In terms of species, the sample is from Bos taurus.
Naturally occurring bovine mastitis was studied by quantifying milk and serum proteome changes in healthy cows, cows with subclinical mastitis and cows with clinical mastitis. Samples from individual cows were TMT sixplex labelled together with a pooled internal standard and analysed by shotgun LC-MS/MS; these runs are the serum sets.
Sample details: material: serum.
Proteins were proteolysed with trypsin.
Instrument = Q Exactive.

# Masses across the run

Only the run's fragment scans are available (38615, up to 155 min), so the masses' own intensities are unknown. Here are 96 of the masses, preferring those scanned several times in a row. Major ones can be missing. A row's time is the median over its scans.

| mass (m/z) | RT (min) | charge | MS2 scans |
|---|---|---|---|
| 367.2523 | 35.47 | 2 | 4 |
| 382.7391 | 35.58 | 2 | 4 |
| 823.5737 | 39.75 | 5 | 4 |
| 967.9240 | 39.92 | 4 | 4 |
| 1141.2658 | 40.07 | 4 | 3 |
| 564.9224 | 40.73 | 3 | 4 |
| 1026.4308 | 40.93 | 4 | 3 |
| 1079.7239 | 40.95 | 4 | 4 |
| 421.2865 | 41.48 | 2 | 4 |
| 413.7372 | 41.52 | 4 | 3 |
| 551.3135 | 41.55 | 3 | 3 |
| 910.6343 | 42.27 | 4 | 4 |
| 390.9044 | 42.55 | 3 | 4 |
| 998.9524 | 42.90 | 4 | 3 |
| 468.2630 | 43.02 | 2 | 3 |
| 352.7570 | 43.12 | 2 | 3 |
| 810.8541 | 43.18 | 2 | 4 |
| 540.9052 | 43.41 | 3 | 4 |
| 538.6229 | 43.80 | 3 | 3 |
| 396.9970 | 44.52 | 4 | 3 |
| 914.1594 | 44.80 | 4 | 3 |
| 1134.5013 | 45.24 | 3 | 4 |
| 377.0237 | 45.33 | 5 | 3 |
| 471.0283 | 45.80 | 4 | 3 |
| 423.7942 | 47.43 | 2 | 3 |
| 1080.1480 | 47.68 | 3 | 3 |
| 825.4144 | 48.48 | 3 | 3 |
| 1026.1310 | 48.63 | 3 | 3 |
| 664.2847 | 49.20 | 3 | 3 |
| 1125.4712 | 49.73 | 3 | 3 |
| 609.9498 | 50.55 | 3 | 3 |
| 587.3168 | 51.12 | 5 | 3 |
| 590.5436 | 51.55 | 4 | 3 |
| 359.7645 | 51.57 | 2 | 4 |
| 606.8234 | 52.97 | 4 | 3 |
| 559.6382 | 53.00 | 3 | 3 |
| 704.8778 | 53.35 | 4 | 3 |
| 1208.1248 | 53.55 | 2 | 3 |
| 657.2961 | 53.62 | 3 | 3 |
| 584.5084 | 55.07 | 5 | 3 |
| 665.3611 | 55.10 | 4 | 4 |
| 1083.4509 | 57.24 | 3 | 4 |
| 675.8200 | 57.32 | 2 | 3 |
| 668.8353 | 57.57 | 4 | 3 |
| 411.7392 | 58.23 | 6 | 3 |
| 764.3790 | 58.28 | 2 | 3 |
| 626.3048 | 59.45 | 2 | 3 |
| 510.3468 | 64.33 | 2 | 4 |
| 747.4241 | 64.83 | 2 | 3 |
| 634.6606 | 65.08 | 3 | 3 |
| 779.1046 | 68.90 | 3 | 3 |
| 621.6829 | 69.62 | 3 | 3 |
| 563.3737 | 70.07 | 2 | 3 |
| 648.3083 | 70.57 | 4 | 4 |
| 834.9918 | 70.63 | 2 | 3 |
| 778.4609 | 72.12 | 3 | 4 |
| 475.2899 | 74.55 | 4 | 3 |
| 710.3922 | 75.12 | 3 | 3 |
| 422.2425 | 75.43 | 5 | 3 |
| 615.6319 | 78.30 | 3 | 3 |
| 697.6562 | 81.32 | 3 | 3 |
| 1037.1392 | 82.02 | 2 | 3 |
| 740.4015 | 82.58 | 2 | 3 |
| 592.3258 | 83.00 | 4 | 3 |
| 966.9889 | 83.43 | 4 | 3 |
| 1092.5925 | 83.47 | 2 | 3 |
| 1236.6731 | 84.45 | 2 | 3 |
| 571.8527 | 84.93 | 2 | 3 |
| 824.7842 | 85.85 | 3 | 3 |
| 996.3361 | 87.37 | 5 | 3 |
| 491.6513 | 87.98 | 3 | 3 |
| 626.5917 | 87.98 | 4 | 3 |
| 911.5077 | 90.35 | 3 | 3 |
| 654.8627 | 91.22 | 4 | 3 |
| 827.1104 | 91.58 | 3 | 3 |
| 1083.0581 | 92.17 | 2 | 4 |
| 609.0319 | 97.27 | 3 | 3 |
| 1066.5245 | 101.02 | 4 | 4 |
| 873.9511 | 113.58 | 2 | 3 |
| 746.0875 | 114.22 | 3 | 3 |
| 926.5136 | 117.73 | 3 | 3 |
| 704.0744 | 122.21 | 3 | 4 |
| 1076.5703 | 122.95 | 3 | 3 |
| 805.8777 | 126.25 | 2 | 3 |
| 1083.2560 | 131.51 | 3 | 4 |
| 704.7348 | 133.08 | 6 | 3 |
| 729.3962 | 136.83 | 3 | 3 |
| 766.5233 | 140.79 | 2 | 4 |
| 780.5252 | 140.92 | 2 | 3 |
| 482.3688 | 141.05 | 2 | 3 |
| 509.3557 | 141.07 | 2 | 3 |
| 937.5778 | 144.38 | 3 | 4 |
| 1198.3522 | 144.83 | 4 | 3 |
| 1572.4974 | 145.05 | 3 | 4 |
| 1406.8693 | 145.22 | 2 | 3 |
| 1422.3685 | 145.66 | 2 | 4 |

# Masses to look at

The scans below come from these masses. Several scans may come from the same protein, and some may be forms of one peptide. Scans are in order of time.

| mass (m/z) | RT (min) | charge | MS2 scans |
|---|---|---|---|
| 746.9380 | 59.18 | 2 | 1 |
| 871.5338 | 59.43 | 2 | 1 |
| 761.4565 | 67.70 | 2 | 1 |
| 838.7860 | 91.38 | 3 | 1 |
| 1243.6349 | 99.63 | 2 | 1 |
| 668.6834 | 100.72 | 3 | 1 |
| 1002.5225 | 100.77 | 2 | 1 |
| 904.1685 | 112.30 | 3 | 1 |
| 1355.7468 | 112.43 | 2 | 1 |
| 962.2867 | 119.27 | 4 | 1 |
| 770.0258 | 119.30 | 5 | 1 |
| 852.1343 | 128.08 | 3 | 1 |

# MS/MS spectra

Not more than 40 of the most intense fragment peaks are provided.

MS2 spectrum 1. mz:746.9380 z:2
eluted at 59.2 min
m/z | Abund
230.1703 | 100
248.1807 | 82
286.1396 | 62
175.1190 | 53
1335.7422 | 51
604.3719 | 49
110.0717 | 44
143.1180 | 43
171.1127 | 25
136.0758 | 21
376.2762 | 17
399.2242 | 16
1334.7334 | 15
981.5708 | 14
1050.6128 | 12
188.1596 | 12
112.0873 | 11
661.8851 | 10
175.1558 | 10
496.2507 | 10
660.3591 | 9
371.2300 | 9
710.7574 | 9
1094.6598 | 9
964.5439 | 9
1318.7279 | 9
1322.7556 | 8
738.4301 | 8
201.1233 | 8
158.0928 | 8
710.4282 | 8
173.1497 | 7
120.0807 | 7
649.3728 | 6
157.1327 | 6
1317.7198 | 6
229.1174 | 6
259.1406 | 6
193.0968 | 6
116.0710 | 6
Putative IDs: {"AVDLIQK[TMT6plex]GYTR": "near certain, 99%"}
From: Complement C4 (C4, P01030)
Assigned peaks: 175.1190 = y_1; 496.2507 = y_4; 981.5708 = y_6; 1094.6598 = y_7; 604.3719 = y_8^2; 1322.7556 = y_9; 661.8851 = y_9^2; 171.1127 = b_2; 286.1396 = b_3; 399.2242 = b_4; 158.0928 = y_1-NH3; 259.1406 = y_2-NH3; 964.5439 = y_6-NH3; 143.1180 = a_2; 371.2300 = a_4; 738.4301 = prec-NH3^2; 201.1233 = DL-CO internal; 229.1174 = DL internal; 112.0873 = imm. R-NH3; 136.0758 = imm. Y; 230.1703 = intact tag

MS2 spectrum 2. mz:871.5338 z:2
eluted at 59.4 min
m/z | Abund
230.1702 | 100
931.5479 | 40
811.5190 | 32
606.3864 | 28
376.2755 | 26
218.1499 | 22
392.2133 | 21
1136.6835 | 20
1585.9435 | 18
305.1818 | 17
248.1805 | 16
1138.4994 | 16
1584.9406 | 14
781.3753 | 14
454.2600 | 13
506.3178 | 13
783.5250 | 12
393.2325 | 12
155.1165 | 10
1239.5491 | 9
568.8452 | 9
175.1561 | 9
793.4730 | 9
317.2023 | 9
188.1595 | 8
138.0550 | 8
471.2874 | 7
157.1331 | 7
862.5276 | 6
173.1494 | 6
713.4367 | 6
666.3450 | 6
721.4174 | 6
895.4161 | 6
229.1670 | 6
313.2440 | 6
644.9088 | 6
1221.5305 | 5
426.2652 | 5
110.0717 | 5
Putative IDs: {"[TMT6plex]-SHK[TMT6plex]PLDMVK[TMT6plex]": "near certain, 99%"}
From: Complement C4 (C4, P01030)
Assigned peaks: 376.2755 = y_1; 606.3864 = y_3; 721.4174 = y_4; 931.5479 = y_6; 644.9088 = y_7^2; 713.4367 = y_8^2; 317.2023 = b_1; 454.2600 = b_2; 811.5190 = b_3; 1136.6835 = b_6; 568.8452 = b_6^2; 426.2652 = a_2; 783.5250 = a_3; 862.5276 = prec-H2O^2; 110.0717 = imm. H; 230.1702 = intact tag

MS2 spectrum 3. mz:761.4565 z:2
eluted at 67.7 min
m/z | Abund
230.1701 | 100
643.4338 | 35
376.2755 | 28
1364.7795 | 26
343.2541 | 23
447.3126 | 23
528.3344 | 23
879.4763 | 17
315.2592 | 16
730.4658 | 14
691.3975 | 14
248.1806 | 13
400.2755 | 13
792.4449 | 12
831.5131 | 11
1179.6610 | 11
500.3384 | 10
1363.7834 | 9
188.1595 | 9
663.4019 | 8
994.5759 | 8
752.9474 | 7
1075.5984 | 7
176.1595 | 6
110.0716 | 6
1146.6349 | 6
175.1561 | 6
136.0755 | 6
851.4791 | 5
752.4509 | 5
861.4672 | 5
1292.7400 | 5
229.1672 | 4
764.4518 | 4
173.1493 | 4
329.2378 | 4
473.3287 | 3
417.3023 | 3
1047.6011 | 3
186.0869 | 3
Putative IDs: {"[TMT6plex]-LGQYTSPVAK[TMT6plex]": "near certain, 99%"}
From: Complement C4 (C4, P01030)
Assigned peaks: 376.2755 = y_1; 447.3126 = y_2; 643.4338 = y_4; 730.4658 = y_5; 831.5131 = y_6; 994.5759 = y_7; 1179.6610 = y_9; 343.2541 = b_1; 400.2755 = b_2; 528.3344 = b_3; 691.3975 = b_4; 792.4449 = b_5; 879.4763 = b_6; 1075.5984 = b_8; 1146.6349 = b_9; 861.4672 = b_6-H2O; 315.2592 = a_1; 500.3384 = a_3; 663.4019 = a_4; 764.4518 = a_5; 851.4791 = a_6; 1047.6011 = a_8; 752.4509 = prec-H2O^2; 752.9474 = prec-NH3^2; 186.0869 = GQ internal; 136.0755 = imm. Y; 230.1701 = intact tag

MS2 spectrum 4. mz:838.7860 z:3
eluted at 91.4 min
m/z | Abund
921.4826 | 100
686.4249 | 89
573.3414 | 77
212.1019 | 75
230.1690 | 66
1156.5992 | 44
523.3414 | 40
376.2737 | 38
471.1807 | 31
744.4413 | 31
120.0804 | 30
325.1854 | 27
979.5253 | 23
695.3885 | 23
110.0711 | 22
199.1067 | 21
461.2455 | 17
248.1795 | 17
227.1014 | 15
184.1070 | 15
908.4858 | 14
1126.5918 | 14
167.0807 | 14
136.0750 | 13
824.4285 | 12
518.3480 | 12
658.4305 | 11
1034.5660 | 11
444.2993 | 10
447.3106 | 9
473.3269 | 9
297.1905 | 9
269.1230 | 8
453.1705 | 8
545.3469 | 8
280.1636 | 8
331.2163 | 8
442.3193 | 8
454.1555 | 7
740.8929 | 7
Putative IDs: {"[TMT6plex]-TLEIPGNSDPNIIPEGDFK[TMT6plex]": "near certain, 99%"}
From: Complement C4 (C4, P01030)
Assigned peaks: 376.2737 = y_1; 523.3414 = y_2; 695.3885 = y_4; 824.4285 = y_5; 921.4826 = y_6; 461.2455 = y_6^2; 1034.5660 = y_7; 331.2163 = b_1; 444.2993 = b_2; 573.3414 = b_3; 686.4249 = b_4; 1156.5992 = b_9; 545.3469 = a_3; 658.4305 = a_4; 184.1070 = PN-CO internal; 199.1067 = PE-CO internal; 212.1019 = PN internal; 227.1014 = PE internal; 269.1230 = PGN internal; 325.1854 = PNI internal; 471.1807 = PGNSD internal; 120.0804 = imm. F; 230.1690 = intact tag

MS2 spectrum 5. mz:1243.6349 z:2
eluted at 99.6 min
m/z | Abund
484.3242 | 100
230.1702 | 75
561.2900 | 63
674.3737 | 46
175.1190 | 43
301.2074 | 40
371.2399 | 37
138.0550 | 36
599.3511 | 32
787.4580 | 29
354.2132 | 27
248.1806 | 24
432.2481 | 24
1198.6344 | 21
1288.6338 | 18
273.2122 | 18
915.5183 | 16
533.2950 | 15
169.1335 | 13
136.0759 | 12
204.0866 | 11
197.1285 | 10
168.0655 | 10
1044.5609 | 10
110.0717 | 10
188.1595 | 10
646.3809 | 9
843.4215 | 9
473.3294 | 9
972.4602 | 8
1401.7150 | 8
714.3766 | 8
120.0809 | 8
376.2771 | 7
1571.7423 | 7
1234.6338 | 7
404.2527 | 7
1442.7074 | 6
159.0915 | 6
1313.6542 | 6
Putative IDs: {"[TMT6plex]-AMELLQEEDLIEEDDIPVR": "near certain, 99%"}
From: Complement C4 (C4, P01030)
Assigned peaks: 175.1190 = y_1; 371.2399 = y_3; 484.3242 = y_4; 599.3511 = y_5; 714.3766 = y_6; 843.4215 = y_7; 972.4602 = y_8; 1198.6344 = y_10; 1313.6542 = y_11; 1442.7074 = y_12; 1571.7423 = y_13; 301.2074 = b_1; 432.2481 = b_2; 561.2900 = b_3; 674.3737 = b_4; 787.4580 = b_5; 915.5183 = b_6; 1044.5609 = b_7; 1288.6338 = b_9; 1401.7150 = b_10; 354.2132 = y_3-NH3; 273.2122 = a_1; 404.2527 = a_2; 533.2950 = a_3; 646.3809 = a_4; 1234.6338 = prec-H2O^2; 169.1335 = PV-CO internal; 197.1285 = PV internal; 230.1702 = intact tag

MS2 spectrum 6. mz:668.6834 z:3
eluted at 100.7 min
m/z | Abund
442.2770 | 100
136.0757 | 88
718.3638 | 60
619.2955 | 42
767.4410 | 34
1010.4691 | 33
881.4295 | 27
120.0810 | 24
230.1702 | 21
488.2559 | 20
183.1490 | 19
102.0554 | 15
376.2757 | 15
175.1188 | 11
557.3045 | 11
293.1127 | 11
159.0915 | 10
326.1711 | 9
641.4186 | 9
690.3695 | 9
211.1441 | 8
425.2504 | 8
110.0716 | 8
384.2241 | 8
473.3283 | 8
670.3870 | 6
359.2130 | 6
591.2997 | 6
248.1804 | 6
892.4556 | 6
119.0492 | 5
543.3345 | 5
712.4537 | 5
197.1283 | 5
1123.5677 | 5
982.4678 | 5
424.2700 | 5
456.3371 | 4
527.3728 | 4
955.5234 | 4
Putative IDs: {"[TMT6plex]-EEMVYELNPLDPLGR": "near certain, 99%"}
From: Complement C4 (C4, P01030)
Assigned peaks: 175.1188 = y_1; 442.2770 = y_4; 557.3045 = y_5; 670.3870 = y_6; 767.4410 = y_7; 384.2241 = y_7^2; 359.2130 = b_1; 488.2559 = b_2; 619.2955 = b_3; 718.3638 = b_4; 881.4295 = b_5; 1010.4691 = b_6; 424.2700 = y_4-H2O; 425.2504 = y_4-NH3; 591.2997 = a_3; 690.3695 = a_4; 183.1490 = PL-CO internal; 211.1441 = PL internal; 293.1127 = YE internal; 326.1711 = PLD internal; 102.0554 = imm. E; 136.0757 = imm. Y; 230.1702 = intact tag

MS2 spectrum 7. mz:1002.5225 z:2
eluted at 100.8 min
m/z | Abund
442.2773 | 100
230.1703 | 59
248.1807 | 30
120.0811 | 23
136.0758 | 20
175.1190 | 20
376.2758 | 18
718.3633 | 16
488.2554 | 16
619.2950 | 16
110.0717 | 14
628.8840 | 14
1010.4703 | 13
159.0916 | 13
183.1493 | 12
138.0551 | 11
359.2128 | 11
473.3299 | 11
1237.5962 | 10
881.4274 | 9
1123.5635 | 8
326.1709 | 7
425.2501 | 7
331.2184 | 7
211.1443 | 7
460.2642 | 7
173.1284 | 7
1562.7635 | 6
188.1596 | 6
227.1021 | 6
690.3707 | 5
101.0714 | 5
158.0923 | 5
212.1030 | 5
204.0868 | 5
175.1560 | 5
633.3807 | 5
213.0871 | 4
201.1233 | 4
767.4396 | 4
Same neutral mass as scan 6, at another charge and at about the same time. Recurring here: scan 6's b_2, b_3, b_4, b_5, b_6, y_1, y_4 and y_7.
Putative IDs: {"[TMT6plex]-EEMVYELNPLDPLGR": "near certain, 99%"}
From: Complement C4 (C4, P01030)
Assigned peaks: 175.1190 = y_1; 442.2773 = y_4; 767.4396 = y_7; 359.2128 = b_1; 488.2554 = b_2; 619.2950 = b_3; 718.3633 = b_4; 881.4274 = b_5; 1010.4703 = b_6; 1123.5635 = b_7; 1237.5962 = b_8; 1562.7635 = b_11; 158.0923 = y_1-NH3; 425.2501 = y_4-NH3; 331.2184 = a_1; 460.2642 = a_2; 690.3707 = a_4; 183.1493 = PL-CO internal; 211.1443 = PL internal; 212.1030 = NP internal; 213.0871 = DP internal; 326.1709 = PLD internal; 136.0758 = imm. Y; 230.1703 = intact tag

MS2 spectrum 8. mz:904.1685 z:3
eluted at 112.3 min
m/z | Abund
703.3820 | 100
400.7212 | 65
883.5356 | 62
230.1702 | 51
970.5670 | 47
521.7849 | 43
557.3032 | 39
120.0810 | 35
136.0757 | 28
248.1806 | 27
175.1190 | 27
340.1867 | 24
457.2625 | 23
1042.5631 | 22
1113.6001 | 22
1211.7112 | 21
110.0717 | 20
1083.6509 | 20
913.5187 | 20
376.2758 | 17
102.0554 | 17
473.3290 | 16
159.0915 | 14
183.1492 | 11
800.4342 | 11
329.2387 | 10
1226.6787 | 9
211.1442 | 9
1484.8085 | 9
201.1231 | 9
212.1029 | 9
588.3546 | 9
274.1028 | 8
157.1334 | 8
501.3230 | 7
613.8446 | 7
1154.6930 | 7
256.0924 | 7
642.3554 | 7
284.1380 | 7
Putative IDs: {"[TMT6plex]-VTASDPLEALGSEGALSPGGLASLLR": "near certain, 99%"}
From: Complement C4 (C4, P01030)
Assigned peaks: 175.1190 = y_1; 883.5356 = y_9; 970.5670 = y_10; 1083.6509 = y_11; 1154.6930 = y_12; 1211.7112 = y_13; 1484.8085 = y_16; 329.2387 = b_1; 501.3230 = b_3; 588.3546 = b_4; 703.3820 = b_5; 800.4342 = b_6; 913.5187 = b_7; 1042.5631 = b_8; 1113.6001 = b_9; 1226.6787 = b_10; 473.3290 = a_3; 183.1492 = PL-CO internal; 201.1231 = LS internal; 211.1442 = PL internal; 212.1029 = PGG internal; 256.0924 = ASD-H2O internal; 274.1028 = ASD internal; 340.1867 = PLE internal; 102.0554 = imm. E; 230.1702 = intact tag

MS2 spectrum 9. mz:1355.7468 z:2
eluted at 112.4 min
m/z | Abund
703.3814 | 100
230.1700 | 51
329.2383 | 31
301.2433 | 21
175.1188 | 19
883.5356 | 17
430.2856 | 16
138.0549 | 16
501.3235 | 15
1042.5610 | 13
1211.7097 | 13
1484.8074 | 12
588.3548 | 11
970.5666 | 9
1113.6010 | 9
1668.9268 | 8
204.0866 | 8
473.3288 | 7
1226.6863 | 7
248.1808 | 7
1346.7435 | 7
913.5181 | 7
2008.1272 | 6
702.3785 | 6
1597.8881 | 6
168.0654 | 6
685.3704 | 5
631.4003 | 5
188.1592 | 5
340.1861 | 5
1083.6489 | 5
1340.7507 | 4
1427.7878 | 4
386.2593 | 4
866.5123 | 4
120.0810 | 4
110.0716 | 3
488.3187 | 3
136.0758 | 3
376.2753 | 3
The same neutral mass as scan 8, at another charge and at about the same time. The peaks in common include that scan's b_9, b_10, y_1, y_9, y_10, y_11, y_13 and y_16.
Putative IDs: {"[TMT6plex]-VTASDPLEALGSEGALSPGGLASLLR": "near certain, 99%"}
From: Complement C4 (C4, P01030)
Assigned peaks: 175.1188 = y_1; 488.3187 = y_4; 883.5356 = y_9; 970.5666 = y_10; 1083.6489 = y_11; 1211.7097 = y_13; 1340.7507 = y_14; 1427.7878 = y_15; 1484.8074 = y_16; 1597.8881 = y_17; 1668.9268 = y_18; 329.2383 = b_1; 430.2856 = b_2; 501.3235 = b_3; 588.3548 = b_4; 703.3814 = b_5; 913.5181 = b_7; 1042.5610 = b_8; 1113.6010 = b_9; 1226.6863 = b_10; 866.5123 = y_9-NH3; 685.3704 = b_5-H2O; 301.2433 = a_1; 473.3288 = a_3; 1346.7435 = prec-H2O^2; 340.1861 = PLE internal; 230.1700 = intact tag

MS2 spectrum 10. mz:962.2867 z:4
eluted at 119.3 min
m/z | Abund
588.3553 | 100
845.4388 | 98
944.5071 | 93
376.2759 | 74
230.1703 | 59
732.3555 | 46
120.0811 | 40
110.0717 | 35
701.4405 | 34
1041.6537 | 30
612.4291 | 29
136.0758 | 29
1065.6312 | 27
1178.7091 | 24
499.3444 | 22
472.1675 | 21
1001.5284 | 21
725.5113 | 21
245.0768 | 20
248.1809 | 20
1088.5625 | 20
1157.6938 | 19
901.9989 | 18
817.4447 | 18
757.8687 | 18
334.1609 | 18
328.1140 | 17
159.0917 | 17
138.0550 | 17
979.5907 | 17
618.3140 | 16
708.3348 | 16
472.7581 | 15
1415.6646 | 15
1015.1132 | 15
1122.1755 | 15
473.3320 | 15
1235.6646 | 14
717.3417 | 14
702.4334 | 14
Putative IDs: {"[TMT6plex]-EMQGGLVGSDETVALTAFVVIALHHGLAVLPDK[TMT6plex]": "near certain, 99%"}
From: Complement C4 (C4, P01030)
Assigned peaks: 376.2759 = y_1; 588.3553 = y_3; 701.4405 = y_4; 1041.6537 = y_8; 1178.7091 = y_9; 979.5907 = y_16^2; 1015.1132 = y_17^2; 1065.6312 = y_18^2; 1122.1755 = y_19^2; 1157.6938 = y_20^2; 618.3140 = b_3; 732.3555 = b_5; 845.4388 = b_6; 944.5071 = b_7; 1001.5284 = b_8; 1088.5625 = b_9; 1415.6646 = b_12-H2O; 817.4447 = a_6; 245.0768 = DE internal; 110.0717 = imm. H; 120.0811 = imm. F; 230.1703 = intact tag

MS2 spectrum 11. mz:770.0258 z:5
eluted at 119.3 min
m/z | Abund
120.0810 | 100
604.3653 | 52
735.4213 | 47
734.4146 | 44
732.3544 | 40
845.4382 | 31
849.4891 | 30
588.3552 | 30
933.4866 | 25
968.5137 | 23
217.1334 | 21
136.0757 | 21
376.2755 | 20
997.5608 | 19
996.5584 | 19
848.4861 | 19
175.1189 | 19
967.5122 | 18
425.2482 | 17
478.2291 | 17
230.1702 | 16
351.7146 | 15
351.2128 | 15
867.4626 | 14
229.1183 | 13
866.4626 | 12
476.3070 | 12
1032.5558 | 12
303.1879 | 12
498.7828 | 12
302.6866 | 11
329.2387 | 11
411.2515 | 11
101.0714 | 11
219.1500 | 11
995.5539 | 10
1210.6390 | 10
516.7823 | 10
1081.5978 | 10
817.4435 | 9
The same neutral mass as scan 10, at another charge and at about the same time. Recurring here: scan 10's b_5, b_6, y_1 and y_3.
Putative IDs: {"[TMT6plex]-EMQGGLVGSDETVALTAFVVIALHHGLAVLPDK[TMT6plex]": "toss-up, 60%", "other": "toss-up, 40%"}
From: Complement C4 (C4, P01030), if the peptide is right
Assigned peaks: 376.2755 = y_1; 588.3552 = y_3; 732.3544 = b_5; 845.4382 = b_6; 817.4435 = a_6; 101.0714 = imm. Q; 120.0810 = imm. F; 230.1702 = intact tag

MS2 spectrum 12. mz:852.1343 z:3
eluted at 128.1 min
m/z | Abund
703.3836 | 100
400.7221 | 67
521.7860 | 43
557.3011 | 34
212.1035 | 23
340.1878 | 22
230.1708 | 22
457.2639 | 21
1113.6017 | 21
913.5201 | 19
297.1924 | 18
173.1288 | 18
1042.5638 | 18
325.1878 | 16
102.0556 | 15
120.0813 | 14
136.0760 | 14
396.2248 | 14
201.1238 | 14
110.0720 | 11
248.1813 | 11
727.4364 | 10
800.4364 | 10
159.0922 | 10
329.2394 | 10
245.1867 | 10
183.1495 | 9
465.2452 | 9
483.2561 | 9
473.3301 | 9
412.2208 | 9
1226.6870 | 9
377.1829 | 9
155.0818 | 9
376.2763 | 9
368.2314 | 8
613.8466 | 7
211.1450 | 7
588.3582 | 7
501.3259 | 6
Against scan 9, the neutral mass is about 156.10 Da lighter. The peaks in common include that scan's b_1, b_3, b_4, b_5, b_7, b_8, b_9 and b_10. Shifted by that mass: scan 9's y_9 to 727.4364 (y_8 here).
Putative IDs: {"[TMT6plex]-VTASDPLEALGSEGALSPGGLASLL": "very likely, 90%"}
From: Complement C4 (C4, P01030)
Assigned peaks: 245.1867 = y_2; 727.4364 = y_8; 329.2394 = b_1; 501.3259 = b_3; 588.3582 = b_4; 703.3836 = b_5; 800.4364 = b_6; 913.5201 = b_7; 1042.5638 = b_8; 1113.6017 = b_9; 1226.6870 = b_10; 473.3301 = a_3; 212.1035 = PGG internal; 325.1878 = PGGL internal; 340.1878 = PLE internal; 396.2248 = PGGLA internal; 483.2561 = PGGLAS internal; 102.0556 = imm. E; 230.1708 = intact tag

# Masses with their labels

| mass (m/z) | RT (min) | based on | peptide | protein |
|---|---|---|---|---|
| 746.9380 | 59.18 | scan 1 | AVDLIQK[TMT6plex]GYTR | C4 |
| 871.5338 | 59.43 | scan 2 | [TMT6plex]-SHK[TMT6plex]PLDMVK[TMT6plex] | C4 |
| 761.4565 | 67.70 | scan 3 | [TMT6plex]-LGQYTSPVAK[TMT6plex] | C4 |
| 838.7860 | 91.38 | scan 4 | [TMT6plex]-TLEIPGNSDPNIIPEGDFK[TMT6plex] | C4 |
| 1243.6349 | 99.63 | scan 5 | [TMT6plex]-AMELLQEEDLIEEDDIPVR | C4 |
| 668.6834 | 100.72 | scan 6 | [TMT6plex]-EEMVYELNPLDPLGR | C4 |
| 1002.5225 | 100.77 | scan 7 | [TMT6plex]-EEMVYELNPLDPLGR | C4 |
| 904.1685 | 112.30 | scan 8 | [TMT6plex]-VTASDPLEALGSEGALSPGGLASLLR | C4 |
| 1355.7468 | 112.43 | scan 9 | [TMT6plex]-VTASDPLEALGSEGALSPGGLASLLR | C4 |
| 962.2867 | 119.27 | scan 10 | [TMT6plex]-EMQGGLVGSDETVALTAFVVIALHHGLAVLPDK[TMT6plex] | C4 |
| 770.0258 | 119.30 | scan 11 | [TMT6plex]-EMQGGLVGSDETVALTAFVVIALHHGLAVLPDK[TMT6plex] (uncertain) | C4, if the peptide is right |
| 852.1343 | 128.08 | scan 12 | [TMT6plex]-VTASDPLEALGSEGALSPGGLASLL | C4 |

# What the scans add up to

- Scans 1, 2, 3, 4, 5, 6, 7, 8, 9, 10 and 12: 9 peptides of Complement C4 (C4, P01030). These scans cover residues 613-621, 689-698, 755-773, 940-973, 978-1003, 1043-1053 and 1125-1157 of its 1741 residues. Scan 11 may belong here too.